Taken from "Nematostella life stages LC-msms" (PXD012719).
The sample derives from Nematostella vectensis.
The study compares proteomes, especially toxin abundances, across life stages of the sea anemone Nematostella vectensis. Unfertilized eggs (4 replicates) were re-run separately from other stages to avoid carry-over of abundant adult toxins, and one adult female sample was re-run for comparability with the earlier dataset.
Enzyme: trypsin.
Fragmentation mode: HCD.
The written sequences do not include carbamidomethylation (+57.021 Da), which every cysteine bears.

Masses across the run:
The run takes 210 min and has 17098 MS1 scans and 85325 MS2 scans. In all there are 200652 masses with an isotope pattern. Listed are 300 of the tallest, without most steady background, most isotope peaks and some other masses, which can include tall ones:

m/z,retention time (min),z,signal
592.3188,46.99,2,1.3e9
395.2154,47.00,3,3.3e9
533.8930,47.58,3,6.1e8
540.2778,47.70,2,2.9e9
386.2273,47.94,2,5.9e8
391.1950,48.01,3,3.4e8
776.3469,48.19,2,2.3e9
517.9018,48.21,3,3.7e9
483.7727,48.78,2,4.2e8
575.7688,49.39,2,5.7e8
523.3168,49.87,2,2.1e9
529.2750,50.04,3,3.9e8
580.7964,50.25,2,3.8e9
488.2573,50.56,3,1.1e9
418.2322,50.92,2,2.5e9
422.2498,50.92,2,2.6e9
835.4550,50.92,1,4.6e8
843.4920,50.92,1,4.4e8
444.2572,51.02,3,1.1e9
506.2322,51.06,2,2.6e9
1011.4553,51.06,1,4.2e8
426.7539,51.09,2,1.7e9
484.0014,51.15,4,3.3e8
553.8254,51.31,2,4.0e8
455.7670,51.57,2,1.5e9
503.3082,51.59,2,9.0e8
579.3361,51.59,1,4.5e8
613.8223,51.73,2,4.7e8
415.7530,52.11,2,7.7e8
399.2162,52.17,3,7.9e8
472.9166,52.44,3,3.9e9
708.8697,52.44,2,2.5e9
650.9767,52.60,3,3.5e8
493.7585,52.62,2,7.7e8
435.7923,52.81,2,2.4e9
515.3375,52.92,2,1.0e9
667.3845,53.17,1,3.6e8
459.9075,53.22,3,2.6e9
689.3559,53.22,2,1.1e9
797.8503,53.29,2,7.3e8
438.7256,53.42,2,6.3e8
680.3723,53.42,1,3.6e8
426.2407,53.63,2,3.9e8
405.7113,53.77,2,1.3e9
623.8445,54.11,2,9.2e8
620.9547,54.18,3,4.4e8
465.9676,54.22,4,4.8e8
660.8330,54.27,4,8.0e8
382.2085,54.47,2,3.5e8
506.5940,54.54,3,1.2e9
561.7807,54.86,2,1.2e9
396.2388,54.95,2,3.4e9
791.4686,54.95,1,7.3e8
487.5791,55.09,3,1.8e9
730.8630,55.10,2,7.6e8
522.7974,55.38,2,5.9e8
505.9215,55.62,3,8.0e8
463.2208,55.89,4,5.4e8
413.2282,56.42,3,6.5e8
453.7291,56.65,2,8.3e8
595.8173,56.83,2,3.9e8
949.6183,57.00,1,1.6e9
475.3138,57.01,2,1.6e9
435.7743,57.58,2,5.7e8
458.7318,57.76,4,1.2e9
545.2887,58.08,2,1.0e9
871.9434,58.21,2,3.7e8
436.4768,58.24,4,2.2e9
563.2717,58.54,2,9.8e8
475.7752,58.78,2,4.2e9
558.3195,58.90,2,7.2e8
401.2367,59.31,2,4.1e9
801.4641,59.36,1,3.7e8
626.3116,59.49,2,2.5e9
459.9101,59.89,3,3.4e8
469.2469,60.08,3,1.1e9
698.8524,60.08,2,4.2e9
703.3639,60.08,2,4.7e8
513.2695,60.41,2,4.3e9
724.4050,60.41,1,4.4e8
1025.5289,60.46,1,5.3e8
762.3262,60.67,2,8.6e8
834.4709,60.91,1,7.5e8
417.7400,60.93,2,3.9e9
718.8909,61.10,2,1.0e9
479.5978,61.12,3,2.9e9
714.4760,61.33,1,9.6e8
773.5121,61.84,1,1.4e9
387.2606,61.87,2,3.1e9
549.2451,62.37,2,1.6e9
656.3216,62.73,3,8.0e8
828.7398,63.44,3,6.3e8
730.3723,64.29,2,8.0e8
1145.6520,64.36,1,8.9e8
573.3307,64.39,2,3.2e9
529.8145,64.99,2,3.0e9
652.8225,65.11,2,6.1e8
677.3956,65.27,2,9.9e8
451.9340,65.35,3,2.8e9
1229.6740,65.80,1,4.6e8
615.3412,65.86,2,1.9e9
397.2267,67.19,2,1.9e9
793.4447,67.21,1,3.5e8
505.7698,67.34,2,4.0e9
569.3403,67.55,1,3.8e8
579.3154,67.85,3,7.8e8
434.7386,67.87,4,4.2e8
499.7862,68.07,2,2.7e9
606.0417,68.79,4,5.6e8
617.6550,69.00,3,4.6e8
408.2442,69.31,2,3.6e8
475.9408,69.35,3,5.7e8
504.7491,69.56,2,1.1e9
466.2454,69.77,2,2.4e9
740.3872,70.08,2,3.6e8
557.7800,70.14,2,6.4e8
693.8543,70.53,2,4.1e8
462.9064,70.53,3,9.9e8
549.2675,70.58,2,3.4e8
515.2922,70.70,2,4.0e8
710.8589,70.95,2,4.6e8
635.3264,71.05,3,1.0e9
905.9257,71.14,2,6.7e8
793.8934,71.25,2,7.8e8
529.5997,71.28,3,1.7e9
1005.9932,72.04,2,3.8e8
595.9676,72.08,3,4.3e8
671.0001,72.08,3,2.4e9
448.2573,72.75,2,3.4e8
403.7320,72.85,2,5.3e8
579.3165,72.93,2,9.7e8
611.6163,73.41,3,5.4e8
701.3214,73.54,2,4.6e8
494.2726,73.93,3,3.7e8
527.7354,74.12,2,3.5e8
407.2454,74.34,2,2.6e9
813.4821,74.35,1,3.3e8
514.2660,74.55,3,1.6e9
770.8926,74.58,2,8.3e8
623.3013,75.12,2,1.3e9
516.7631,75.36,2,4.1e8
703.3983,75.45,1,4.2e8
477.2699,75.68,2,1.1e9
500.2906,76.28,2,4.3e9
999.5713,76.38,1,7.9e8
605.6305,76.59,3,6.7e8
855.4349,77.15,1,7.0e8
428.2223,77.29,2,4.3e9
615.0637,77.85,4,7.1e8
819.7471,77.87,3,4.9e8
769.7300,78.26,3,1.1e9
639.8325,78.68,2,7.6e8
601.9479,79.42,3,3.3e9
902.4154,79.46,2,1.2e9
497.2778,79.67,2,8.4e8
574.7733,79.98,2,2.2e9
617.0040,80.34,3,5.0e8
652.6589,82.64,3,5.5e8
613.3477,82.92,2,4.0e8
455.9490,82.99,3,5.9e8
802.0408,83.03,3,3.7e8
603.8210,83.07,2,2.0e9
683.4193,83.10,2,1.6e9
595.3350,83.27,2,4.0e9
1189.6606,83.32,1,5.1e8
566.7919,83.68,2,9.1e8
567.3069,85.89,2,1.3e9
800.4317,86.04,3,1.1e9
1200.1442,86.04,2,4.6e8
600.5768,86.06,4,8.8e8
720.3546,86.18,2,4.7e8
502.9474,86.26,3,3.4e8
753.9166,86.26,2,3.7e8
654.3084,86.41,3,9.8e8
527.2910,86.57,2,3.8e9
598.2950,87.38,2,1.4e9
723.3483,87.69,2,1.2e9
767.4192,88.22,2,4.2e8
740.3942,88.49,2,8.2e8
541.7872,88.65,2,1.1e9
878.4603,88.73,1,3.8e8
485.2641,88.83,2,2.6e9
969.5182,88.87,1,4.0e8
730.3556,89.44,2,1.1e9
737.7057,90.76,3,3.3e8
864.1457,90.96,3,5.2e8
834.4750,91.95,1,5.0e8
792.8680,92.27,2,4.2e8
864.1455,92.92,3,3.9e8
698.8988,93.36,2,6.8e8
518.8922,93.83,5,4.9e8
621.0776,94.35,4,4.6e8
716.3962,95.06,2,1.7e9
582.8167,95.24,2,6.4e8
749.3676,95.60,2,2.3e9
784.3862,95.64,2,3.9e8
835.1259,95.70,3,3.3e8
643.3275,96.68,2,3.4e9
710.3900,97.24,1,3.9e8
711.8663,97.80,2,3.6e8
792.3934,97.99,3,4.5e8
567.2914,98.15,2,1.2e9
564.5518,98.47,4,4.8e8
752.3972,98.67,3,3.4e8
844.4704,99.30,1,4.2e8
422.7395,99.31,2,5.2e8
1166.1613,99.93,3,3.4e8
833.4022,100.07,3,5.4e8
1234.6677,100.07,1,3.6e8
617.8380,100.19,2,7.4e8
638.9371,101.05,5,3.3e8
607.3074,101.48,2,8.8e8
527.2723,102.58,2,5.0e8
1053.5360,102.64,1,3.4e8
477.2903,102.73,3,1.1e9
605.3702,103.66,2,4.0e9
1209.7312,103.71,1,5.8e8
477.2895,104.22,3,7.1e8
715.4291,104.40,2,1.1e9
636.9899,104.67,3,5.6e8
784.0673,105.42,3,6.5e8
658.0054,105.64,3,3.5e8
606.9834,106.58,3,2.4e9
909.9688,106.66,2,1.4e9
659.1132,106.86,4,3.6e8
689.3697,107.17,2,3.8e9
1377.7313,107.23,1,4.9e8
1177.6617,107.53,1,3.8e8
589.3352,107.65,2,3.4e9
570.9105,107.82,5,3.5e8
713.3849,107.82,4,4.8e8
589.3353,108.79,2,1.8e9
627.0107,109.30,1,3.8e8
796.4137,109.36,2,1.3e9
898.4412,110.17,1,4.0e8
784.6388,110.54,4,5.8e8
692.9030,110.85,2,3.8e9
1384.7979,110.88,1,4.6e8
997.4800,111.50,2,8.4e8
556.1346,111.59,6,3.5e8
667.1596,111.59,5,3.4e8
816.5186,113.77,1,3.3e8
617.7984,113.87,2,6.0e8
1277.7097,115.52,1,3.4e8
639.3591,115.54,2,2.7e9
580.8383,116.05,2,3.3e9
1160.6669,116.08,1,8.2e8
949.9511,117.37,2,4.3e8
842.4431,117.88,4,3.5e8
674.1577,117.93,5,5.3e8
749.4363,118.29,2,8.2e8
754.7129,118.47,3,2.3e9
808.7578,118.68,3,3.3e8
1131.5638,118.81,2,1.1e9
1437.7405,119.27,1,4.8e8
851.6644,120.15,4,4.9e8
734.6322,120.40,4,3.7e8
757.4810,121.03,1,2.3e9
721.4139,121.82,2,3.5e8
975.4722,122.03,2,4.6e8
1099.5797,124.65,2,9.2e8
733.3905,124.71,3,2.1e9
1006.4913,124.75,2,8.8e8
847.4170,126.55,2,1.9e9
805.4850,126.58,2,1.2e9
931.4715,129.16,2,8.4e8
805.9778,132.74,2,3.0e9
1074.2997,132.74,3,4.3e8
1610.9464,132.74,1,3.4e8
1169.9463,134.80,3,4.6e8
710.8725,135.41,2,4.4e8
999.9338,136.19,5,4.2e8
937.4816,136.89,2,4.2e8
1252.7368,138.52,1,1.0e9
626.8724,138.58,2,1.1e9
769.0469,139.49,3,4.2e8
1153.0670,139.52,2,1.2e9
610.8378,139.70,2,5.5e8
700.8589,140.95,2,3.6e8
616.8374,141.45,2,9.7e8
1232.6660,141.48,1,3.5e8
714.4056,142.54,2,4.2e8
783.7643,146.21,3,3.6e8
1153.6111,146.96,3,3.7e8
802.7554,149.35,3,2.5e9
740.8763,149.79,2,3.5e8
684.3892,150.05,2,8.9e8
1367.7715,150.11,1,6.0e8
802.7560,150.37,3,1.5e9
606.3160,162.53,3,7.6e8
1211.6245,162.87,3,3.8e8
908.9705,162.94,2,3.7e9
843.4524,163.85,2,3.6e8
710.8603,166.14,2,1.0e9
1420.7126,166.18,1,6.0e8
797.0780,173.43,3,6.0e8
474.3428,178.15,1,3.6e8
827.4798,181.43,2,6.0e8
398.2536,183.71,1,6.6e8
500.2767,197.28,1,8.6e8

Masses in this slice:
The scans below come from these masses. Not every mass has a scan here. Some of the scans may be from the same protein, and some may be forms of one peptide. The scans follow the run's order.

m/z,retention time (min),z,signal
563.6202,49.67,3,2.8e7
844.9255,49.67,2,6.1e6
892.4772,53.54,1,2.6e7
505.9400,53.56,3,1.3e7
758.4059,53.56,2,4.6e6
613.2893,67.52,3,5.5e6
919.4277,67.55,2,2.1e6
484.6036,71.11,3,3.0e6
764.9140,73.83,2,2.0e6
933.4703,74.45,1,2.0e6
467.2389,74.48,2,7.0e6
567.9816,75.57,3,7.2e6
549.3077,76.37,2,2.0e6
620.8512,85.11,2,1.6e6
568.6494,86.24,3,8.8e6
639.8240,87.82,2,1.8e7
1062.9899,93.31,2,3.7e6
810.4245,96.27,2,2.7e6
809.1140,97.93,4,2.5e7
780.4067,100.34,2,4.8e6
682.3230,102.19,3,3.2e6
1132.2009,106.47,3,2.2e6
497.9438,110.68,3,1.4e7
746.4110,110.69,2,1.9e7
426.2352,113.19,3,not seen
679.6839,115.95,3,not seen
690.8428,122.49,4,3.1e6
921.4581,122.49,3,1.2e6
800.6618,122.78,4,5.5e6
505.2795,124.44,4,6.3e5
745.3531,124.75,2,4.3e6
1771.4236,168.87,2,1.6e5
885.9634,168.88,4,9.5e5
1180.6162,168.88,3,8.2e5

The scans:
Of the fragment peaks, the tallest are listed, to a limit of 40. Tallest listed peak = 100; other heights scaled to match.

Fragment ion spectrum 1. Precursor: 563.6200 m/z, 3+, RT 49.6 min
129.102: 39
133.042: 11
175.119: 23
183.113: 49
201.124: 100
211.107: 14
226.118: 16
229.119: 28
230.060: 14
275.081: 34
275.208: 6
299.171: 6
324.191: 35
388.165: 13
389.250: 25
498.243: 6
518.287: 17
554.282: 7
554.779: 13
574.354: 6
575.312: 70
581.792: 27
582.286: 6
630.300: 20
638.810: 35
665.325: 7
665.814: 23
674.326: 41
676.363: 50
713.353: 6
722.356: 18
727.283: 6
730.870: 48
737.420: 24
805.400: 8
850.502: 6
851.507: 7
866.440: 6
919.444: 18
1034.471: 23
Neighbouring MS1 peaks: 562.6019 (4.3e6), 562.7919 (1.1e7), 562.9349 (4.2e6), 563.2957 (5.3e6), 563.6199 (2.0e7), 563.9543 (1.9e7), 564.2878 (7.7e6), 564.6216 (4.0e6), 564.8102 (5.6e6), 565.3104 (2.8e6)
Marked peaks:
m/z 175.119: y1 +R
m/z 389.250: y3 +TI
m/z 518.287: y4 +E
m/z 575.312: y5 +G
m/z 676.363: y6 +T
m/z 805.400: y7 +E
m/z 919.444: y8 +N
m/z 1034.471: y9 +D
m/z 581.792: y10^2 +K
m/z 638.810: y11^2 +N
m/z 674.326: y12^2 +A
m/z 730.870: y13^2 +L
m/z 229.119: b2 +EV
m/z 630.300: y11-17^2
m/z 665.325: y12-18^2
m/z 665.814: y12-17^2
m/z 722.356: y13-17^2
m/z 211.107: b2-18
m/z 324.191: b3-18
m/z 866.440: b8-18
m/z 498.243: b9-18^2
m/z 201.124: a2
m/z 299.171: internal-LAN
First choice: EVLANKDNETGETIR
Chance of being right: 0.99
From: Stress-70 protein, mitochondrial (NEMVEDRAFT_v1g86017, A7RLN7)

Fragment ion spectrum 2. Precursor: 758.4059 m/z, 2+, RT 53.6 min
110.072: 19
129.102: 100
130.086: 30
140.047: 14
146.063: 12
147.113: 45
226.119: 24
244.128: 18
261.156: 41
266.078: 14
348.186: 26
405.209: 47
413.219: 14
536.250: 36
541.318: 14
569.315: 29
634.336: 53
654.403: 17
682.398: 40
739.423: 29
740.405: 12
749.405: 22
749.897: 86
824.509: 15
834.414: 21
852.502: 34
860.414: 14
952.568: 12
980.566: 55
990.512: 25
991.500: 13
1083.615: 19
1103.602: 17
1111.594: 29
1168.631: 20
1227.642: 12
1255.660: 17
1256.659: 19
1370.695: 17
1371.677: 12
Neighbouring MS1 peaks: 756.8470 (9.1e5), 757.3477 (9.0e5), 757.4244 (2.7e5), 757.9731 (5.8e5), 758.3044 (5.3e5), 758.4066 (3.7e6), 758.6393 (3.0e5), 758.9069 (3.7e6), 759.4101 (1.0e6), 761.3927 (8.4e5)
Marked peaks:
m/z 147.113: y1 +K
m/z 261.156: y2 +N
m/z 348.186: y3 +S
m/z 405.209: y4 +G
m/z 536.250: y5 +M
m/z 834.414: y8 +GLQ
m/z 1103.602: y11 +GVI
m/z 413.219: b4
m/z 569.315: b6 +GV
m/z 682.398: b7 +I
m/z 739.423: b8 +G
m/z 852.502: b9 +L
m/z 980.566: b10 +Q
m/z 1111.594: b11 +M
m/z 1168.631: b12 +G
m/z 1255.660: b13 +S
m/z 129.102: y1-18
m/z 130.086: y1-17
m/z 244.128: y2-17
m/z 541.318: a6
m/z 654.403: a7
m/z 824.509: a9
m/z 952.568: a10
m/z 1083.615: a11
m/z 749.405: precursor-18^2
m/z 749.897: precursor-17^2
m/z 1256.659: b13 M+1
First choice: RAGQGVIGLQMGSNK
Chance of being right: 0.99
From: Transgelin (NEMVEDRAFT_v1g161196, A7RPC0)

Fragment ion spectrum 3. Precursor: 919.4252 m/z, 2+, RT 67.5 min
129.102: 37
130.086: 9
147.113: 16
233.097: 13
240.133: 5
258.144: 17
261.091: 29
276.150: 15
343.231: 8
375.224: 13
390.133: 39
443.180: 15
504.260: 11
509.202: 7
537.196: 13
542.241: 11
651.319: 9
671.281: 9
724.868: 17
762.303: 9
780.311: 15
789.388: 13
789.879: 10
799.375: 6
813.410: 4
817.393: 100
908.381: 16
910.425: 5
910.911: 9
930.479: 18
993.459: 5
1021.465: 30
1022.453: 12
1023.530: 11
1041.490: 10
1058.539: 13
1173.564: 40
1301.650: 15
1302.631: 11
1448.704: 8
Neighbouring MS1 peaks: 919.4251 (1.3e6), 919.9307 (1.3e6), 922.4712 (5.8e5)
Marked peaks:
m/z 147.113: y1 +K
m/z 375.224: y3 +VE
m/z 504.260: y4 +E
m/z 817.393: y7 +PSE
m/z 930.479: y8 +L
m/z 1058.539: y9 +Q
m/z 1173.564: y10 +D
m/z 1301.650: y11 +K
m/z 724.868: y12^2 +F
m/z 789.388: y13^2 +E
m/z 261.091: b2 +ME
m/z 390.133: b3 +E
m/z 537.196: b4 +F
m/z 908.381: b7 +KDQ
m/z 1021.465: b8 +L
m/z 129.102: y1-18
m/z 130.086: y1-17
m/z 258.144: y2-18
m/z 799.375: y7-18
m/z 233.097: a2
m/z 509.202: a4
m/z 910.425: precursor-18^2
m/z 910.911: precursor-17^2
m/z 443.180: internal-PSEE
m/z 542.241: internal-PSEEV
First choice: MEEFKDQLPSEEVEK
Chance of being right: 0.90
From: Stress-70 protein, mitochondrial (NEMVEDRAFT_v1g86017, A7RLN7)

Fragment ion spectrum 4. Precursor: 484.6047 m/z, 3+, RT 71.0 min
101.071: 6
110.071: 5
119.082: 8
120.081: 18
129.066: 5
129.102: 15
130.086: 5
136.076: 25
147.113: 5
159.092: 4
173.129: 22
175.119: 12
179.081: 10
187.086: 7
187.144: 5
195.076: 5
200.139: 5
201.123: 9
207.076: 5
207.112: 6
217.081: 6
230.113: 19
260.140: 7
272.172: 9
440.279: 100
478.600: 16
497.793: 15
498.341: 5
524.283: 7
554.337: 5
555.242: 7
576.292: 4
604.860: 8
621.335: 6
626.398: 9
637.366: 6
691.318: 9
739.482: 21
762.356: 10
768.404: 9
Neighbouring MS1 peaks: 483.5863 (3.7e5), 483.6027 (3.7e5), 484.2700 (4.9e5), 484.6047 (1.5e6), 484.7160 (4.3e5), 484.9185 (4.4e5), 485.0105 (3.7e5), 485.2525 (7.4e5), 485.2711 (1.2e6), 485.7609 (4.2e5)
Marked peaks:
m/z 175.119: y1 +R
m/z 440.279: y8^2
m/z 497.793: y9^2 +D
m/z 554.337: y10^2 +L
m/z 604.860: y11^2 +T
m/z 555.242: b5-18
m/z 101.071: a1
m/z 478.600: precursor-18^3
First choice: QDTLDPALLRPGR
Chance of being right: 0.90
From: 26S proteasome regulatory subunit 6B (NEMVEDRAFT_v1g236753, A7RYL2)

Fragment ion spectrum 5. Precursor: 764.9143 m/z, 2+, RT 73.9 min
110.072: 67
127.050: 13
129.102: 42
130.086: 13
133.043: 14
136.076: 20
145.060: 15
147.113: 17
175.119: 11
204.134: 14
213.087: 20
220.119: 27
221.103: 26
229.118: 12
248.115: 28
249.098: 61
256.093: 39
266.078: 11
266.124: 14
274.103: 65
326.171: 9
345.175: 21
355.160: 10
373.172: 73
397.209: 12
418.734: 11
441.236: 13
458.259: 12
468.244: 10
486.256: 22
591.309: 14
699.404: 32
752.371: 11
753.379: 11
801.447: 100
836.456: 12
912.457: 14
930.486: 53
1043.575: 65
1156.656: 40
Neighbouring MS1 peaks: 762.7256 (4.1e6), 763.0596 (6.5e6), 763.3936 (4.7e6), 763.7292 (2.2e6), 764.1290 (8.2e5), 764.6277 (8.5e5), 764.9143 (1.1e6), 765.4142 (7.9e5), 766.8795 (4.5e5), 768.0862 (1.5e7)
Marked peaks:
m/z 147.113: y1 +K
m/z 591.309: y6
m/z 801.447: y8 +PI
m/z 930.486: y9 +E
m/z 1043.575: y10 +I
m/z 1156.656: y11 +I
m/z 145.060: b2 +GS
m/z 274.103: b3 +E
m/z 373.172: b4 +V
m/z 486.256: b5 +I
m/z 129.102: y1-18
m/z 130.086: y1-17
m/z 127.050: b2-18
m/z 256.093: b3-18
m/z 355.160: b4-18
m/z 468.244: b5-18
m/z 345.175: a4
m/z 458.259: a5
m/z 229.118: internal-EV
First choice: GSEVIIEPINTGTAK
Chance of being right: 0.99
From: Nuclear pore membrane glycoprotein 210 (NEMVEDRAFT_v1g223002, A7T6G2)

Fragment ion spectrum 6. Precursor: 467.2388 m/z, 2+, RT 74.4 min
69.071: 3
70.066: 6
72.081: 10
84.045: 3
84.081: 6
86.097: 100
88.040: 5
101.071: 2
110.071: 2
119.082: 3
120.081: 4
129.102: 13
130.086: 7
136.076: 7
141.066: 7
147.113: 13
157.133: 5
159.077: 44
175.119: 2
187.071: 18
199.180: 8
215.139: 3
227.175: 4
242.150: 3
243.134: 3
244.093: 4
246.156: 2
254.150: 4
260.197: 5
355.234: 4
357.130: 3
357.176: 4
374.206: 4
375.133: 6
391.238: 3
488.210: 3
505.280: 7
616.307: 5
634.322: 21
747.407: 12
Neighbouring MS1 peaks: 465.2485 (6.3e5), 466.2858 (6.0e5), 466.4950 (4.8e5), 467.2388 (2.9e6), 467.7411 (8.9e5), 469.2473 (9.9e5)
Marked peaks:
m/z 147.113: y1 +K
m/z 260.197: y2 +I
m/z 391.238: y3 +M
m/z 505.280: y4 +N
m/z 634.322: y5 +E
m/z 747.407: y6 +I
m/z 374.206: y6^2
m/z 187.071: b2 +DA
m/z 129.102: y1-18
m/z 130.086: y1-17
m/z 616.307: y5-18
m/z 88.040: a1
m/z 159.077: a2
m/z 215.139: internal-IE-28
m/z 243.134: internal-IE
m/z 244.093: internal-EN
m/z 357.176: internal-IEN
m/z 375.133: internal-ENM
m/z 84.045: immonium E-18
m/z 84.081: immonium K-17
m/z 86.097: immonium L/I
First choice: DAIENMIK
Chance of being right: 0.99
From: Stress-70 protein, mitochondrial (NEMVEDRAFT_v1g86017, A7RLN7)

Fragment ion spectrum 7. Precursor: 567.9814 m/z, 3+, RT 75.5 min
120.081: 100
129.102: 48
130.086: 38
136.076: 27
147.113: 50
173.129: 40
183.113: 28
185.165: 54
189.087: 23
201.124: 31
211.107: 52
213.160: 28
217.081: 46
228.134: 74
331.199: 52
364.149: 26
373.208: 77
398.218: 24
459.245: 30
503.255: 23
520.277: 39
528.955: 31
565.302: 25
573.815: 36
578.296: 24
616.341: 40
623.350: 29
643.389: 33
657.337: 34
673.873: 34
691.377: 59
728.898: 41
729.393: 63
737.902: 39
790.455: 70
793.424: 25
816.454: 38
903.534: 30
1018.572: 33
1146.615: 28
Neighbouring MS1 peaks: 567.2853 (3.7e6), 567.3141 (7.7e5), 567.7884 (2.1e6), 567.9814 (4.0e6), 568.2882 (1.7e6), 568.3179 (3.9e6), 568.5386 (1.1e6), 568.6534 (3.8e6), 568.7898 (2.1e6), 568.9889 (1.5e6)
Marked peaks:
m/z 147.113: y1 +K
m/z 331.199: y3 +PS
m/z 643.389: y6 +GRV
m/z 790.455: y7 +F
m/z 903.534: y8 +I
m/z 1018.572: y9 +D
m/z 1146.615: y10 +Q
m/z 573.815: y10^2
m/z 623.350: y11^2 +V
m/z 673.873: y12^2 +T
m/z 737.902: y13^2 +Q
m/z 228.134: b2 +VQ
m/z 129.102: y1-18
m/z 130.086: y1-17
m/z 565.302: y10-17^2
m/z 728.898: y13-18^2
m/z 729.393: y13-17^2
m/z 793.424: y14-17^2
m/z 211.107: b2-17
m/z 173.129: internal-TV-28
m/z 183.113: internal-TV-18
m/z 201.124: internal-TV
m/z 120.081: immonium F
First choice: VQQTVQDIFGRVPSK
Chance of being right: 0.99
From: Stress-70 protein, mitochondrial (NEMVEDRAFT_v1g86017, A7RLN7)
Likely interfering peptide: TEHPLLPVTVINGGQK, charge 3, m/z 568.32; its peaks: y5 503.255, b5 578.296, y6 616.341, b6 691.377, y8 816.454

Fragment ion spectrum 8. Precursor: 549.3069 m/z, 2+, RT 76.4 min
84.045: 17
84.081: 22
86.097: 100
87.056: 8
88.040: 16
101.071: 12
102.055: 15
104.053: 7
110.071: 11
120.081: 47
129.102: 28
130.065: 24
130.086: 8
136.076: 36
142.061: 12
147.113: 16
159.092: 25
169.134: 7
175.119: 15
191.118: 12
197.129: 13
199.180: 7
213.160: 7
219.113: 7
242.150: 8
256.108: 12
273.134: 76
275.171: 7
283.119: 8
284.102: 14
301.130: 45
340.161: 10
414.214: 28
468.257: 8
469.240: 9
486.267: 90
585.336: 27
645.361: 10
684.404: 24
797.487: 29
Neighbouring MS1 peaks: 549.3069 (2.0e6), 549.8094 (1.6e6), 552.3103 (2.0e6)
Marked peaks:
m/z 147.113: y1 +K
m/z 275.171: y2 +Q
m/z 486.267: y4 +PN
m/z 585.336: y5 +V
m/z 684.404: y6 +V
m/z 797.487: y7 +L
m/z 301.130: b2 +NW
m/z 414.214: b3 +L
m/z 129.102: y1-18
m/z 130.086: y1-17
m/z 468.257: y4-18
m/z 469.240: y4-17
m/z 283.119: b2-18
m/z 284.102: b2-17
m/z 87.056: a1
m/z 273.134: a2
m/z 169.134: internal-VP-28
m/z 197.129: internal-VP
m/z 213.160: internal-LV
m/z 340.161: internal-PNQ
m/z 84.045: immonium Q-17
m/z 84.081: immonium K-17
m/z 86.097: immonium L/I
m/z 101.071: immonium Q
m/z 159.092: immonium W
First choice: NWLVVPNQK
Chance of being right: 0.99
From: ATP synthase mitochondrial F1 complex assembly factor 2 (NEMVEDRAFT_v1g114659, A7SDZ9)

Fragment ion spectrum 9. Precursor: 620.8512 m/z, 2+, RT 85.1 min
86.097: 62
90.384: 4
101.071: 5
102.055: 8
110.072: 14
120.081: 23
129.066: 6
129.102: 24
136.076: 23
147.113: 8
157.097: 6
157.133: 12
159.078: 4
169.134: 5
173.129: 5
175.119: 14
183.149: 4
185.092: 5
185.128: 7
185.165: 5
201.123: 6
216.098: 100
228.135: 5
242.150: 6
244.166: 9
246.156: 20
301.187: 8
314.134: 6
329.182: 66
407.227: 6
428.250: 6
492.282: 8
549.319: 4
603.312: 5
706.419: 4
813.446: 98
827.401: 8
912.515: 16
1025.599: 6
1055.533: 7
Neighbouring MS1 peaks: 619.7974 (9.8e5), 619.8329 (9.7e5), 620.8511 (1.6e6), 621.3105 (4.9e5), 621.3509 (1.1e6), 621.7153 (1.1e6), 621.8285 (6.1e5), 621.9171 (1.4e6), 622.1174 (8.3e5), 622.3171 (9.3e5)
Marked peaks:
m/z 175.119: y1 +R
m/z 246.156: y2 +A
m/z 603.312: y5 +IED
m/z 813.446: y7 +PI
m/z 407.227: y7^2
m/z 912.515: y8 +V
m/z 1025.599: y9 +I
m/z 216.098: b2 +TN
m/z 329.182: b3 +I
m/z 428.250: b4 +V
m/z 301.187: a3
m/z 228.135: internal-NI
m/z 86.097: immonium L/I
m/z 102.055: immonium E
First choice: TNIVPIIEDAR
Chance of being right: 0.99
From: rRNA 2'-O-methyltransferase fibrillarin (NEMVEDRAFT_v1g186929, A7S8G2)

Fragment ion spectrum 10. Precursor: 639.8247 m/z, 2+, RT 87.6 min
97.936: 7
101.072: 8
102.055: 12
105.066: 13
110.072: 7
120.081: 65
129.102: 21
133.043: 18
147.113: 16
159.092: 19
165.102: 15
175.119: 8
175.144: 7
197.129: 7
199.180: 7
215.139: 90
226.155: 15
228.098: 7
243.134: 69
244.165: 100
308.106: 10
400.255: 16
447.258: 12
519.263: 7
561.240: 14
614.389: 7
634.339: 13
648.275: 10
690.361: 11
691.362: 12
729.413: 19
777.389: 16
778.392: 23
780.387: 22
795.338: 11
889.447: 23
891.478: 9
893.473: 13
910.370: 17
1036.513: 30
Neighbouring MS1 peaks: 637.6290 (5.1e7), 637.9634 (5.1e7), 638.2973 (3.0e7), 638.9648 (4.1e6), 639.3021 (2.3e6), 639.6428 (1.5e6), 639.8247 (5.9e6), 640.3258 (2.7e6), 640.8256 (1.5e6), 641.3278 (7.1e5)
Marked peaks:
m/z 147.113: y1 +K
m/z 244.165: y2 +P
m/z 400.255: y4 +GV
m/z 614.389: y6 +TI
m/z 729.413: y7 +D
m/z 889.447: y8 +C
m/z 1036.513: y9 +F
m/z 243.134: b2 +LE
m/z 129.102: y1-18
m/z 226.155: y2-18
m/z 215.139: a2
m/z 197.129: internal-VP
m/z 308.106: internal-FC
m/z 102.055: immonium E
m/z 120.081: immonium F
m/z 133.043: immonium C(cam)
First choice: LEFCDTIGVPK
Chance of being right: 0.99
From: Transgelin (NEMVEDRAFT_v1g161196, A7RPC0)

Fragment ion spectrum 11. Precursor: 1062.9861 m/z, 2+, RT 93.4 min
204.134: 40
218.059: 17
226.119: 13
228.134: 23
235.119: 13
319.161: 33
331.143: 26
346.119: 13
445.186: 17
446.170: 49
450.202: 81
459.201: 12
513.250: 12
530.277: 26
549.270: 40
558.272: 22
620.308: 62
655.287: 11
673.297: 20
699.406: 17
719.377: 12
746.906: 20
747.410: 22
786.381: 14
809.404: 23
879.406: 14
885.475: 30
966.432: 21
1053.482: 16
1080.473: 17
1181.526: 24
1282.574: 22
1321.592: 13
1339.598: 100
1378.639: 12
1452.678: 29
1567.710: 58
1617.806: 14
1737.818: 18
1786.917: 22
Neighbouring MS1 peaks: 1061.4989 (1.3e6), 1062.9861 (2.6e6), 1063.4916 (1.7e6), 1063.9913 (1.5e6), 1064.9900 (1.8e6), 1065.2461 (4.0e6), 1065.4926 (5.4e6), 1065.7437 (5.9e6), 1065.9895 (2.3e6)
Marked peaks:
m/z 204.134: y2 +GK
m/z 319.161: y3 +D
m/z 450.202: y4 +M
m/z 549.270: y5 +V
m/z 620.308: y6 +A
m/z 719.377: y7 +V
m/z 879.406: y8 +C
m/z 966.432: y9 +S
m/z 1080.473: y10 +N
m/z 1181.526: y11 +T
m/z 1282.574: y12 +T
m/z 1339.598: y13 +G
m/z 1452.678: y14 +L
m/z 1567.710: y15 +D
m/z 1737.818: y17 +GI
m/z 228.134: b3 +GAV
m/z 445.186: b5 +CG
m/z 558.272: b6 +I
m/z 673.297: b7 +D
m/z 786.381: b8 +L
m/z 1321.592: y13-18
m/z 655.287: b7-18
m/z 530.277: a6
m/z 218.059: internal-CG
m/z 331.143: internal-AVC
m/z 446.170: internal-CGID
First choice: GAVCGIDLGTTNSCVAVMDGK
Chance of being right: 0.99
From: Stress-70 protein, mitochondrial (NEMVEDRAFT_v1g86017, A7RLN7)

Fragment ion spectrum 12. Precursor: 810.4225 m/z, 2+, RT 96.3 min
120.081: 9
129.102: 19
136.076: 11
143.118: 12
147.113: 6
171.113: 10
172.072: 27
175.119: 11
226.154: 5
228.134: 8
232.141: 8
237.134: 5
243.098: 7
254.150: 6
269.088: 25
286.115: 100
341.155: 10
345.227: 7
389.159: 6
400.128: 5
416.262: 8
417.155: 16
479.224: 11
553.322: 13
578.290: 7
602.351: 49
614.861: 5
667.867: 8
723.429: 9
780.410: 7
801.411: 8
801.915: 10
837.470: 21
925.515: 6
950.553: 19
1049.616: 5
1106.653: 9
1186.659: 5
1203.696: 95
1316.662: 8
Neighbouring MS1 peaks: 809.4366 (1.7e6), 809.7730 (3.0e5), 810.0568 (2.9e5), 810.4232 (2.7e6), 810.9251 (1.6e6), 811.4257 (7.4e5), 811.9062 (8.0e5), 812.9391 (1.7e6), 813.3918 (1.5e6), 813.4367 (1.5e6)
Marked peaks:
m/z 175.119: y1 +R
m/z 232.141: y2 +G
m/z 345.227: y3 +L
m/z 416.262: y4 +A
m/z 553.322: y5 +H
m/z 723.429: y7 +GI
m/z 837.470: y8 +N
m/z 950.553: y9 +I
m/z 1049.616: y10 +V
m/z 1106.653: y11 +G
m/z 1203.696: y12 +P
m/z 602.351: y12^2
m/z 667.867: y13^2 +M
m/z 172.072: b1 +[+43.0058]-Q
m/z 286.115: b2 +N
m/z 417.155: b3 +M
m/z 1186.659: y12-17
m/z 269.088: b2-17
m/z 400.128: b3-17
m/z 389.159: a3
m/z 801.915: precursor-17^2
m/z 143.118: internal-GI-28
m/z 171.113: internal-GI
m/z 228.134: internal-IN
m/z 254.150: internal-PGV
First choice: [+43.0058]-QNMPGVINGIHALGR
Chance of being right: 0.90
From: Transgelin (NEMVEDRAFT_v1g161196, A7RPC0)

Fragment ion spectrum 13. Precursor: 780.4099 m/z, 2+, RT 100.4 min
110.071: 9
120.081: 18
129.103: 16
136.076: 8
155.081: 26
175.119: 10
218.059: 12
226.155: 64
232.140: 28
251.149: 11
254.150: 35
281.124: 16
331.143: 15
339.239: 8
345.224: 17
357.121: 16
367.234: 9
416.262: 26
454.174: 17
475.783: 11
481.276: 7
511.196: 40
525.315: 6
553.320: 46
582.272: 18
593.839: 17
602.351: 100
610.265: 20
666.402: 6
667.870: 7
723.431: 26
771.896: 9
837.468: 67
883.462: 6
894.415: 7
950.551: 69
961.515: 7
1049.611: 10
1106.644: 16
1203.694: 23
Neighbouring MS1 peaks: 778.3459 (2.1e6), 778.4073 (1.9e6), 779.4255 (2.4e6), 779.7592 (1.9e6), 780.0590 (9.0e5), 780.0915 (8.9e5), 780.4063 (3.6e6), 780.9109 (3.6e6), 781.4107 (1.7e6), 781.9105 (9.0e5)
Against scan 12, the neutral mass is about 60.03 Da lighter. The peaks in common include that scan's y7, y8, y9, y10, y11, y12, y12^2 and y13^2. Shifted by that mass: scan 12's b3 to 357.121.
Marked peaks:
m/z 175.119: y1 +R
m/z 232.140: y2 +G
m/z 345.224: y3 +L
m/z 416.262: y4 +A
m/z 553.320: y5 +H
m/z 666.402: y6 +I
m/z 723.431: y7 +G
m/z 837.468: y8 +N
m/z 950.551: y9 +I
m/z 475.783: y9^2
m/z 1049.611: y10 +V
m/z 525.315: y10^2
m/z 1106.644: y11 +G
m/z 1203.694: y12 +P
m/z 602.351: y12^2
m/z 667.870: y13^2 +M
m/z 357.121: b3 +[-17.0265]-QNM
m/z 454.174: b4 +P
m/z 511.196: b5 +G
m/z 610.265: b6 +V
m/z 894.415: b9 +ING
m/z 593.839: y12-17^2
m/z 582.272: a6
m/z 771.896: precursor-17^2
m/z 155.081: internal-PG
m/z 251.149: internal-IH
m/z 254.150: internal-PGV
m/z 367.234: internal-PGVI
m/z 481.276: internal-PGVIN
m/z 110.071: immonium H
First choice: [-17.0265]-QNMPGVINGIHALGR
Chance of being right: 0.99
From: Transgelin (NEMVEDRAFT_v1g161196, A7RPC0)

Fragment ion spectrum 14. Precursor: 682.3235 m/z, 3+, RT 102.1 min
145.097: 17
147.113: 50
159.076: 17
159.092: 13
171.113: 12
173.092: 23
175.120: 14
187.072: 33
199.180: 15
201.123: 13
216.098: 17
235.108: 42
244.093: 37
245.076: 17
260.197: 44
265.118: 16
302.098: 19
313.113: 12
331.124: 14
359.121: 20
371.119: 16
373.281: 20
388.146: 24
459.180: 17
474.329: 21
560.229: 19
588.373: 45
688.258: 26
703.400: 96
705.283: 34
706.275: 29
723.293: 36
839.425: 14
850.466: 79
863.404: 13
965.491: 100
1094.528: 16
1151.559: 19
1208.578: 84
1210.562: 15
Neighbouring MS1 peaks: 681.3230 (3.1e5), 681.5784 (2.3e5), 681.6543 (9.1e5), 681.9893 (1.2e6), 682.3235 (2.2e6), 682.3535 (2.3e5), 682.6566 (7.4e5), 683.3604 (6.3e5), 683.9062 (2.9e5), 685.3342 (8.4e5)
Marked peaks:
m/z 147.113: y1 +K
m/z 260.197: y2 +L
m/z 373.281: y3 +L
m/z 474.329: y4 +T
m/z 588.373: y5 +N
m/z 703.400: y6 +D
m/z 850.466: y7 +F
m/z 965.491: y8 +D
m/z 1094.528: y9 +E
m/z 1151.559: y10 +G
m/z 1208.578: y11 +G
m/z 173.092: b2 +AT
m/z 459.180: b5 +NGD
m/z 560.229: b6 +T
m/z 723.293: b7 +Y
m/z 705.283: b7-18
m/z 706.275: b7-17
m/z 145.097: a2
m/z 159.076: internal-GE-28
m/z 171.113: internal-LG
m/z 187.072: internal-GE
m/z 216.098: internal-TN
m/z 244.093: internal-GGE
m/z 245.076: internal-ED
m/z 265.118: internal-TY
m/z 302.098: internal-GED
m/z 313.113: internal-DNT-18
m/z 331.124: internal-DNT
m/z 359.121: internal-GGED
m/z 388.146: internal-TNGD
First choice: ATNGDTYLGGEDFDNTLLK picked at isotope +1
Chance of being right: 0.99
From: Stress-70 protein, mitochondrial (NEMVEDRAFT_v1g86017, A7RLN7)

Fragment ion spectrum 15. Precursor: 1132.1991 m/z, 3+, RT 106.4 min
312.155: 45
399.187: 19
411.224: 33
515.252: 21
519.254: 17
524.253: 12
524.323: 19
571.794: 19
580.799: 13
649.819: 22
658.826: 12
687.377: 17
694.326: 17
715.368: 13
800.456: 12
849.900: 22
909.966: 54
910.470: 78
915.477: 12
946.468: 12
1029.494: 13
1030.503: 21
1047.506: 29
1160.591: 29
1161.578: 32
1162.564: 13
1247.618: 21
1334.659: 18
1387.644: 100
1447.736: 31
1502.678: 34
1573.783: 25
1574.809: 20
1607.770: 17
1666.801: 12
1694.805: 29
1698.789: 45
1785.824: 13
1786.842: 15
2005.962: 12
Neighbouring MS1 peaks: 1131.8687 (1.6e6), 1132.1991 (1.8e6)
Marked peaks:
m/z 411.224: y3 +TYK
m/z 687.377: y5 +YI
m/z 800.456: y6 +L
m/z 915.477: y7 +D
m/z 1030.503: y8 +D
m/z 1387.644: y11 +PEM
m/z 694.326: y11^2
m/z 1502.678: y12 +D
m/z 1698.789: y14 +PV
m/z 849.900: y14^2
m/z 1785.824: y15 +S
m/z 519.254: b5
m/z 946.468: b10
m/z 1047.506: b11 +T
m/z 524.253: b11^2
m/z 1160.591: b12 +I
m/z 580.799: b12^2
m/z 1247.618: b13 +S
m/z 1334.659: b14 +S
m/z 1447.736: b15 +L
m/z 1607.770: b16 +C
m/z 1694.805: b17 +S
m/z 2005.962: b20 +PVD
m/z 1029.494: b11-18
m/z 515.252: b11-18^2
m/z 571.794: b12-18^2
m/z 658.826: b14-18^2
m/z 715.368: b15-18^2
m/z 1666.801: a17
m/z 312.155: internal-PVD
m/z 399.187: internal-SPVD
m/z 1786.842: y15 M+1
First choice: STSSRPTTAGTISSLCSPVDPEMDDLYITYK picked at isotope +2
Chance of being right: 0.99
From: 26S proteasome regulatory subunit 6B (NEMVEDRAFT_v1g236753, A7RYL2)

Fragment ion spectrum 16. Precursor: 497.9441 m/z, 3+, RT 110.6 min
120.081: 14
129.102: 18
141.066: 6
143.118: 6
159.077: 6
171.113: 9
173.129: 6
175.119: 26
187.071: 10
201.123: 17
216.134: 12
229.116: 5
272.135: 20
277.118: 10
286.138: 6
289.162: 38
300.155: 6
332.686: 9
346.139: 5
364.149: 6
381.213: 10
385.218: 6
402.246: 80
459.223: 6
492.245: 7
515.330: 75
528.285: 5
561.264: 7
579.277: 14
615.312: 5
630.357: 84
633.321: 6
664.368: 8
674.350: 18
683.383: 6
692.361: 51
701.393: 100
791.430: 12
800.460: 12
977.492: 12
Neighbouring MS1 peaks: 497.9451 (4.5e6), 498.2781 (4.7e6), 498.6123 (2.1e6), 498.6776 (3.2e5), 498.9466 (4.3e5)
Marked peaks:
m/z 175.119: y1 +R
m/z 289.162: y2 +N
m/z 402.246: y3 +I
m/z 515.330: y4 +L
m/z 630.357: y5 +D
m/z 701.393: y6 +A
m/z 800.460: y7 +V
m/z 216.134: b2 +SK
m/z 492.245: b4 +FE
m/z 579.277: b5 +S
m/z 692.361: b6 +L
m/z 791.430: b7 +V
m/z 977.492: b9 +AD
m/z 272.135: y2-17
m/z 385.218: y3-17
m/z 683.383: y6-18
m/z 561.264: b5-18
m/z 674.350: b6-18
m/z 664.368: a6
m/z 143.118: internal-VA-28
m/z 159.077: internal-AD-28
m/z 171.113: internal-VA
m/z 173.129: internal-SL-28
m/z 187.071: internal-AD
m/z 201.123: internal-SL
m/z 229.116: internal-DL
m/z 277.118: internal-FE
m/z 286.138: internal-VAD
m/z 300.155: internal-ADL
m/z 346.139: internal-FES-18
m/z 364.149: internal-FES
m/z 120.081: immonium F
First choice: SKFESLVADLINR
Chance of being right: 0.98
From: Stress-70 protein, mitochondrial (NEMVEDRAFT_v1g86017, A7RLN7)

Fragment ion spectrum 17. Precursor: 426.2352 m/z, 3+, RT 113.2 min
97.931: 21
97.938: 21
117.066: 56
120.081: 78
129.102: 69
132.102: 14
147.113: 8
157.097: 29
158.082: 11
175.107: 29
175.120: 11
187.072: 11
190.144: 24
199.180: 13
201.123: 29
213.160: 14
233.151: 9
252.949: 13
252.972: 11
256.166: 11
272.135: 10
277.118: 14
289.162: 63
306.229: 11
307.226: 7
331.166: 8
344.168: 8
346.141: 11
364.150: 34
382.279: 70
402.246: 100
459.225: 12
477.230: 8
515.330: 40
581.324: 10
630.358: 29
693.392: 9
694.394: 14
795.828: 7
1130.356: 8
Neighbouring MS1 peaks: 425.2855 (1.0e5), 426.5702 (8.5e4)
Compared with scan 16, the neutral mass is about 215.13 Da lighter. The peaks in common include that scan's y1, y2, y3, y4 and y5. Shifted by that mass: scan 16's b4 to 277.118 (b2 here), b5 to 364.150 (b3 here), b6 to 477.230 (b4 here).
Marked peaks:
m/z 175.120: y1 +R
m/z 289.162: y2 +N
m/z 402.246: y3 +I
m/z 515.330: y4 +L
m/z 630.358: y5 +D
m/z 277.118: b2 +FE
m/z 364.150: b3 +S
m/z 477.230: b4 +L
m/z 272.135: y2-17
m/z 346.141: b3-18
m/z 459.225: b4-18
m/z 187.072: internal-AD
m/z 201.123: internal-SL
m/z 213.160: internal-LV
m/z 120.081: immonium F
First choice: FESLVADLINR
Chance of being right: 0.99
From: Stress-70 protein, mitochondrial (NEMVEDRAFT_v1g86017, A7RLN7)

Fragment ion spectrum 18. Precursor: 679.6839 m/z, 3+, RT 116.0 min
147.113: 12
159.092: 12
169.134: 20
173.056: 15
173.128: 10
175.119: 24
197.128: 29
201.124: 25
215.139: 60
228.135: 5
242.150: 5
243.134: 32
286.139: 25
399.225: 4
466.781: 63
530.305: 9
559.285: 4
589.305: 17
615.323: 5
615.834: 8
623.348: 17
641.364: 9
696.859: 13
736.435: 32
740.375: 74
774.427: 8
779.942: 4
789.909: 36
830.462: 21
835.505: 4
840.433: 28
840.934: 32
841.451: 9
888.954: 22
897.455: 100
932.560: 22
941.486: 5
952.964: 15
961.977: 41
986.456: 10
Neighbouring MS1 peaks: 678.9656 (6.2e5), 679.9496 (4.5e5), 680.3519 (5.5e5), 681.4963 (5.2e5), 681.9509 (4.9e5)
Marked peaks:
m/z 175.119: y1 +R
m/z 589.305: y4 +ERE
m/z 615.323: y10^2
m/z 696.859: y11^2 +Y
m/z 740.375: y12^2 +S
m/z 789.909: y13^2 +V
m/z 840.433: y14^2 +T
m/z 897.455: y15^2 +N
m/z 961.977: y16^2 +E
m/z 243.134: b2 +IE
m/z 986.456: y8-17
m/z 952.964: y16-18^2
m/z 215.139: a2
m/z 173.128: internal-TV-28
m/z 201.124: internal-TV
m/z 840.934: y14^2 M+1
First choice: IENTVSYILGELDERER picked at isotope +1
Chance of being right: 0.99
From: V-type proton ATPase subunit D (NEMVEDRAFT_v1g104847, A7S4Z2)

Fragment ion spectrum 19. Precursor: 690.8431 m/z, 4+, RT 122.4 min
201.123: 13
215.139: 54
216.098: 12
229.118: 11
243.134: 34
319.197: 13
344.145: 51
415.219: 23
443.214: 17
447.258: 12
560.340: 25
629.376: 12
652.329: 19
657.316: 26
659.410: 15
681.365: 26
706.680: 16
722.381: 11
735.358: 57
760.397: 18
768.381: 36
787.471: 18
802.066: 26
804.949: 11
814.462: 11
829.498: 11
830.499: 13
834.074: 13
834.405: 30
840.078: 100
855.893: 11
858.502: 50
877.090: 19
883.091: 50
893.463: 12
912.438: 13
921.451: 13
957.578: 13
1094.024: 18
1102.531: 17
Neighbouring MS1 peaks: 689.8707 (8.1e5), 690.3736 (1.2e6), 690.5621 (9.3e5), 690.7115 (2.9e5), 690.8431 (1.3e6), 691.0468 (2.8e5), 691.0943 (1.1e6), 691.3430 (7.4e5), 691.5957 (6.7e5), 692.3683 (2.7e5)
Marked peaks:
m/z 657.316: y9^2
m/z 1102.531: y17^2
m/z 735.358: y17^3
m/z 768.381: y18^3 +V
m/z 802.066: y19^3 +T
m/z 840.078: y20^3 +N
m/z 883.091: y21^3 +E
m/z 243.134: b2 +IE
m/z 855.893: y13-17^2
m/z 912.438: y14-17^2
m/z 1094.024: y17-17^2
m/z 215.139: a2
m/z 201.123: internal-TV
m/z 216.098: internal-NT
m/z 229.118: internal-LD
m/z 447.258: internal-YILG
First choice: IENTVSYILGELDEREREEFYR
Chance of being right: 0.90
From: V-type proton ATPase subunit D (NEMVEDRAFT_v1g104847, A7S4Z2)

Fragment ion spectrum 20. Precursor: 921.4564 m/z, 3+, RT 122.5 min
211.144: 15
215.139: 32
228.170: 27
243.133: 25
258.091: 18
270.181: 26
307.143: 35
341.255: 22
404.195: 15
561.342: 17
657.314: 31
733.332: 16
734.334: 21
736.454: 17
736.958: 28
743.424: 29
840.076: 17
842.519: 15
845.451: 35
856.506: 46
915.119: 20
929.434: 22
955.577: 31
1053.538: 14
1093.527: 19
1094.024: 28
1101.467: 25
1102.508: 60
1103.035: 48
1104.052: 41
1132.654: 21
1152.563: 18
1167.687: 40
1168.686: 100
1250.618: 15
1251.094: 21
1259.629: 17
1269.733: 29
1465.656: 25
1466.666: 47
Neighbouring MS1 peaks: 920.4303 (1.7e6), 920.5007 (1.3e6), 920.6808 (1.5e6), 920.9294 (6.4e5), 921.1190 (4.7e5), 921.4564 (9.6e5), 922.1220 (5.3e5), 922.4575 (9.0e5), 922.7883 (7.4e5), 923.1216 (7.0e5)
Marked peaks:
m/z 657.314: y9^2
m/z 1259.629: y20^2
m/z 840.076: y20^3
m/z 243.133: b2 +IE
m/z 1093.527: y17-18^2
m/z 1094.024: y17-17^2
m/z 1250.618: y20-18^2
m/z 1251.094: y20-17^2
m/z 215.139: a2
m/z 915.119: precursor-17^3
First choice: IENTVSYILGELDEREREEFYR picked at isotope +2
Chance of being right: 0.55
From: V-type proton ATPase subunit D (NEMVEDRAFT_v1g104847, A7S4Z2), if the peptide is right

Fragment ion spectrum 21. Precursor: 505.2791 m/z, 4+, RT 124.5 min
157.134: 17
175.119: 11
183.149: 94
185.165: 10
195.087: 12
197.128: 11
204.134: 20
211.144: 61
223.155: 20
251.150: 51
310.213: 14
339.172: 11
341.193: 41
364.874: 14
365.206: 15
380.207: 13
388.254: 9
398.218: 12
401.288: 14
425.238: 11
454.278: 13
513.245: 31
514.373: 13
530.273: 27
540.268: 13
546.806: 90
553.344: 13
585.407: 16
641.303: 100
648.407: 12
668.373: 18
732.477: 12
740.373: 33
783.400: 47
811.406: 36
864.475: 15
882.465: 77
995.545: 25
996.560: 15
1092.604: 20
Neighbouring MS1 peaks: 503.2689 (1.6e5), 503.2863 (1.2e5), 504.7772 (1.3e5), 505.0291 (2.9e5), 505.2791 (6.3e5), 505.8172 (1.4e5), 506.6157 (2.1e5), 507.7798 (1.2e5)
Marked peaks:
m/z 204.134: y2 +GK
m/z 341.193: y3 +H
m/z 454.278: y4 +L
m/z 553.344: y5 +V
m/z 668.373: y6 +D
m/z 783.400: y7 +D
m/z 882.465: y8 +V
m/z 995.545: y9 +L
m/z 1092.604: y10 +P
m/z 546.806: y10^2
m/z 364.874: y10^3
m/z 251.150: b2 +HL
m/z 398.218: b3 +F
m/z 513.245: b4 +D
m/z 641.303: b5 +Q
m/z 740.373: b6 +V
m/z 811.406: b7 +A
m/z 380.207: b3-18
m/z 223.155: a2
m/z 183.149: internal-LP-28
m/z 195.087: internal-HG
m/z 211.144: internal-LP
m/z 310.213: internal-PLV
m/z 425.238: internal-PLVD
m/z 540.268: internal-PLVDD
m/z 365.206: y10^3 M+1
First choice: HLFDQVALPLVDDVLHGK picked at isotope +2
Chance of being right: 0.99
From: Kinesin-like protein (NEMVEDRAFT_v1g193454, A7STS0)

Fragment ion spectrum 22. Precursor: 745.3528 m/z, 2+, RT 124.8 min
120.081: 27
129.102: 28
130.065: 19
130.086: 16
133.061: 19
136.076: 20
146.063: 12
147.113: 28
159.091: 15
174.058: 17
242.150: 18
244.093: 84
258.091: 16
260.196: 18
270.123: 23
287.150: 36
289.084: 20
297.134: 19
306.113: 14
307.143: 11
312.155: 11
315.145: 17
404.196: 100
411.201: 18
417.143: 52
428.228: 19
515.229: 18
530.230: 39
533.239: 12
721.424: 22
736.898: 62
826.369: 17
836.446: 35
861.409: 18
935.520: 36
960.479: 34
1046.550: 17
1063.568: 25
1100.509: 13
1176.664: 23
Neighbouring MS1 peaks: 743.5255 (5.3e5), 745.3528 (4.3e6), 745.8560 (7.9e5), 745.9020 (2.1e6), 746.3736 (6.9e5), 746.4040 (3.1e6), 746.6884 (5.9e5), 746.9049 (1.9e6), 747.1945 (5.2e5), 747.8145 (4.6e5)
Marked peaks:
m/z 147.113: y1 +K
m/z 307.143: y2 +C
m/z 404.196: y3 +P
m/z 533.239: y4 +E
m/z 861.409: y7 +NTL
m/z 960.479: y8 +V
m/z 174.058: b1 +[+42.0106]-M
m/z 289.084: b2 +D
m/z 417.143: b3 +Q
m/z 530.230: b4 +I
m/z 129.102: y1-18
m/z 130.086: y1-17
m/z 515.229: y4-18
m/z 826.369: b7-18
m/z 146.063: a1
First choice: [+42.0106]-MDQIVNTLEPCK
Chance of being right: 0.99
From: Protein transport protein Sec61 subunit gamma (NEMVEDRAFT_v1g184753, A7S289)
Likely interfering peptide: QWLQVDFSNIIK, charge 2, m/z 745.90; its peaks: y2 260.196, b2 315.145, b3 428.228, y6 721.424, y7 836.446, y8 935.520, y10 1176.664

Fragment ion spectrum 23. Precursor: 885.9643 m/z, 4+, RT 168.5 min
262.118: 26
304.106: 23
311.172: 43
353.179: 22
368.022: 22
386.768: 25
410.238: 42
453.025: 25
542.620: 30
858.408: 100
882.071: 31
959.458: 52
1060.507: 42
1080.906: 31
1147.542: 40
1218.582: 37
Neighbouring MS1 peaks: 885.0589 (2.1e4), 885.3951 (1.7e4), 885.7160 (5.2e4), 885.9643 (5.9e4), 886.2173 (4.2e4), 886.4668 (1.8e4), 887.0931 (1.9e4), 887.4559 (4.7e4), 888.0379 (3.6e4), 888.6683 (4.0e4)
Marked peaks:
m/z 858.408: y7
m/z 959.458: y8 +T
m/z 1060.507: y9 +T
m/z 1147.542: y10 +S
m/z 1218.582: y11 +A
m/z 311.172: b3-18
m/z 410.238: b4-18
First choice: IQSVPLVIGQFLEAVDQNTGIVASTTGSNYYVR picked at isotope +1
Chance of being right: 0.50
Not ruled out: IQSVPLVIGQFLEAVDQN[+0.9840]TGIVASTTGSNYYVR (0.05)
Deamidation and a 13C precursor both add about 1 Da.
From: 26S proteasome regulatory subunit 6B (NEMVEDRAFT_v1g236753, A7RYL2), if the peptide is right

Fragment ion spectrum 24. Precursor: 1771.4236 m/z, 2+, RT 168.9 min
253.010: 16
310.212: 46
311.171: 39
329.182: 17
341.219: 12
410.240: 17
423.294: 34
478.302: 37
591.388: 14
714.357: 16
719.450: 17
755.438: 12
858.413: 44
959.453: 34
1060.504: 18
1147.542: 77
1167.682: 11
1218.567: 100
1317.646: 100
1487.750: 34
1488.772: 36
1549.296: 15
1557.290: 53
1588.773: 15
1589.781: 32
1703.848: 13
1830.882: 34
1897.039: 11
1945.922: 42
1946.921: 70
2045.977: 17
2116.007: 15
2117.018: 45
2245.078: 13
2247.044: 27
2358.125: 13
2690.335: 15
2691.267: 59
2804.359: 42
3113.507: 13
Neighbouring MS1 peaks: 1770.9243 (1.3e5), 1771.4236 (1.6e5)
Marked peaks:
m/z 714.357: y5
m/z 858.413: y7 +GS
m/z 959.453: y8 +T
m/z 1060.504: y9 +T
m/z 1147.542: y10 +S
m/z 1218.567: y11 +A
m/z 1317.646: y12 +V
m/z 1487.750: y14 +GI
m/z 1588.773: y15 +T
m/z 1703.848: y16 +N[+0.9840]
m/z 1946.921: y18 +DQ
m/z 2045.977: y19 +V
m/z 2117.018: y20 +A
m/z 2691.267: y25
m/z 2804.359: y26 +I
m/z 1557.290: y29^2 +PLV
m/z 329.182: b3 +IQS
m/z 311.171: b3-18
m/z 410.240: b4-18
m/z 719.450: b7-18
m/z 310.212: internal-VPL
m/z 341.219: internal-GIVA
m/z 423.294: internal-PLVI
m/z 1589.781: y15 M+1
First choice: IQSVPLVIGQFLEAVDQN[+0.9840]TGIVASTTGSNYYVR picked at isotope +1
Chance of being right: 0.55
Not ruled out: IQSVPLVIGQ[+0.9840]FLEAVDQNTGIVASTTGSNYYVR picked at isotope +1 (0.30)
From: 26S proteasome regulatory subunit 6B (NEMVEDRAFT_v1g236753, A7RYL2)

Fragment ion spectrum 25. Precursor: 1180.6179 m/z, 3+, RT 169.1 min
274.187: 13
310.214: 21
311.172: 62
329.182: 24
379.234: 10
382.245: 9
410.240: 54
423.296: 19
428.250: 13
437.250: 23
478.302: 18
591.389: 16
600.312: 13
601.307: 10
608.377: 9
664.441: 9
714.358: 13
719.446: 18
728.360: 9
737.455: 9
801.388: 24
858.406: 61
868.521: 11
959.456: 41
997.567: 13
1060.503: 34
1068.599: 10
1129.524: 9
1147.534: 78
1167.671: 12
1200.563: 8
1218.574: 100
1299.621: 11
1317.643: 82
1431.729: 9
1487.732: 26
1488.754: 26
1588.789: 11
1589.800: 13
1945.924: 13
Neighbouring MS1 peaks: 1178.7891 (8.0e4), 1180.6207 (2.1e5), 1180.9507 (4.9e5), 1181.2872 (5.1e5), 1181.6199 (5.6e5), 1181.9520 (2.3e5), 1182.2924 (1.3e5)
Marked peaks:
m/z 274.187: y2 +VR
m/z 437.250: y3 +Y
m/z 600.312: y4 +Y
m/z 714.358: y5 +N
m/z 801.388: y6 +S
m/z 858.406: y7 +G
m/z 959.456: y8 +T
m/z 1060.503: y9 +T
m/z 1147.534: y10 +S
m/z 1218.574: y11 +A
m/z 1317.643: y12 +V
m/z 1588.789: y15 +TGI
m/z 1945.924: y18 +DQN
m/z 329.182: b3 +IQS
m/z 428.250: b4 +V
m/z 737.455: b7 +PLV
m/z 1129.524: y10-18
m/z 1200.563: y11-18
m/z 1299.621: y12-18
m/z 311.172: b3-18
m/z 410.240: b4-18
m/z 719.446: b7-18
m/z 310.214: internal-VPL
m/z 423.296: internal-PLVI
m/z 608.377: internal-PLVIGQ
m/z 1589.800: y15 M+1
First choice: IQSVPLVIGQFLEAVDQNTGIVASTTGSNYYVR
Chance of being right: 0.99
From: 26S proteasome regulatory subunit 6B (NEMVEDRAFT_v1g236753, A7RYL2)

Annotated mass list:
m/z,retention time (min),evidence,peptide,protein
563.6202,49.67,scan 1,EVLANKDNETGETIR,"Stress-70 protein, mitochondrial (A7RLN7)"
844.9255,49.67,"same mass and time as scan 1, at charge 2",EVLANKDNETGETIR,"Stress-70 protein, mitochondrial (A7RLN7)"
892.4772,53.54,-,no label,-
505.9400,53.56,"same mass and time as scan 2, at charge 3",RAGQGVIGLQMGSNK,Transgelin (A7RPC0)
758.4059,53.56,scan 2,RAGQGVIGLQMGSNK,Transgelin (A7RPC0)
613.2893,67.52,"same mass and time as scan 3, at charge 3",MEEFKDQLPSEEVEK,"Stress-70 protein, mitochondrial (A7RLN7)"
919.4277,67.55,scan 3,MEEFKDQLPSEEVEK,"Stress-70 protein, mitochondrial (A7RLN7)"
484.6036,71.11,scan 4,QDTLDPALLRPGR,26S proteasome regulatory subunit 6B (A7RYL2)
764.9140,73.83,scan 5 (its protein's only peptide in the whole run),GSEVIIEPINTGTAK,Nuclear pore membrane glycoprotein 210 (A7T6G2) (rests on one peptide)
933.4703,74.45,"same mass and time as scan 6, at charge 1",DAIENMIK,"Stress-70 protein, mitochondrial (A7RLN7)"
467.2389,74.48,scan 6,DAIENMIK,"Stress-70 protein, mitochondrial (A7RLN7)"
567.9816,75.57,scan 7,VQQTVQDIFGRVPSK,"Stress-70 protein, mitochondrial (A7RLN7)"
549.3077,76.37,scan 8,NWLVVPNQK,ATP synthase mitochondrial F1 complex assembly factor 2 (A7SDZ9)
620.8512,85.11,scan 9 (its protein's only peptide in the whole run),TNIVPIIEDAR,rRNA 2'-O-methyltransferase fibrillarin (A7S8G2) (rests on one peptide)
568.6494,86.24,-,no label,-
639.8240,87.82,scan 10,LEFCDTIGVPK,Transgelin (A7RPC0)
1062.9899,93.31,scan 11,GAVCGIDLGTTNSCVAVMDGK,"Stress-70 protein, mitochondrial (A7RLN7)"
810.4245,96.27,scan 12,[+43.0058]-QNMPGVINGIHALGR,Transgelin (A7RPC0)
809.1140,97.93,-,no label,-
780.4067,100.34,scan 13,[-17.0265]-QNMPGVINGIHALGR,Transgelin (A7RPC0)
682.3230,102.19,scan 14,ATNGDTYLGGEDFDNTLLK picked at isotope +1,"Stress-70 protein, mitochondrial (A7RLN7)"
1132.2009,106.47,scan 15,STSSRPTTAGTISSLCSPVDPEMDDLYITYK picked at isotope +2,26S proteasome regulatory subunit 6B (A7RYL2)
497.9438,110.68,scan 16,SKFESLVADLINR,"Stress-70 protein, mitochondrial (A7RLN7)"
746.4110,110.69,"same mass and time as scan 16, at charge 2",SKFESLVADLINR,"Stress-70 protein, mitochondrial (A7RLN7)"
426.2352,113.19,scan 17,FESLVADLINR,"Stress-70 protein, mitochondrial (A7RLN7)"
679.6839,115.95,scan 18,IENTVSYILGELDERER picked at isotope +1,V-type proton ATPase subunit D (A7S4Z2)
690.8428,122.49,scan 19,IENTVSYILGELDEREREEFYR,V-type proton ATPase subunit D (A7S4Z2)
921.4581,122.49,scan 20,IENTVSYILGELDEREREEFYR picked at isotope +2 (uncertain),"V-type proton ATPase subunit D (A7S4Z2), if the peptide is right"
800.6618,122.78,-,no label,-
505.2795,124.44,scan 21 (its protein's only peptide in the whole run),HLFDQVALPLVDDVLHGK picked at isotope +2,Kinesin-like protein (A7STS0) (rests on one peptide)
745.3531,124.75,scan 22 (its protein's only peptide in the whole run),[+42.0106]-MDQIVNTLEPCK,Protein transport protein Sec61 subunit gamma (A7S289) (rests on one peptide)
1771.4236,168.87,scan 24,IQSVPLVIGQFLEAVDQN[+0.9840]TGIVASTTGSNYYVR picked at isotope +1 (uncertain),26S proteasome regulatory subunit 6B (A7RYL2)
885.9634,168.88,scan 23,IQSVPLVIGQFLEAVDQNTGIVASTTGSNYYVR picked at isotope +1 (uncertain),"26S proteasome regulatory subunit 6B (A7RYL2), if the peptide is right"
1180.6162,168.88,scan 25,IQSVPLVIGQFLEAVDQNTGIVASTTGSNYYVR,26S proteasome regulatory subunit 6B (A7RYL2)

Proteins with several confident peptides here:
- Scans 1, 3, 6, 7, 11, 14, 16 and 17: 8 peptides of Stress-70 protein, mitochondrial (NEMVEDRAFT_v1g86017, A7RLN7). These scans cover residues 12-32, 225-243, 308-320, 354-368, 515-522, 555-569 and 579-593 of its 643 residues.
- Scans 2, 10, 12 and 13: 3 peptides of Transgelin (NEMVEDRAFT_v1g161196, A7RPC0). These scans cover residues 92-102, 115-129 and 159-173 of its 195 residues.
- Scans 4, 15, 24 and 25: 3 peptides of 26S proteasome regulatory subunit 6B (NEMVEDRAFT_v1g236753, A7RYL2). These scans cover residues 14-44, 81-113 and 313-325 of its 417 residues. Scan 23 may belong here too.
- Scans 18 and 19: 2 peptides of V-type proton ATPase subunit D (NEMVEDRAFT_v1g104847, A7S4Z2). These scans cover residues 179-200 of its 217 residues. Scan 20 may belong here too.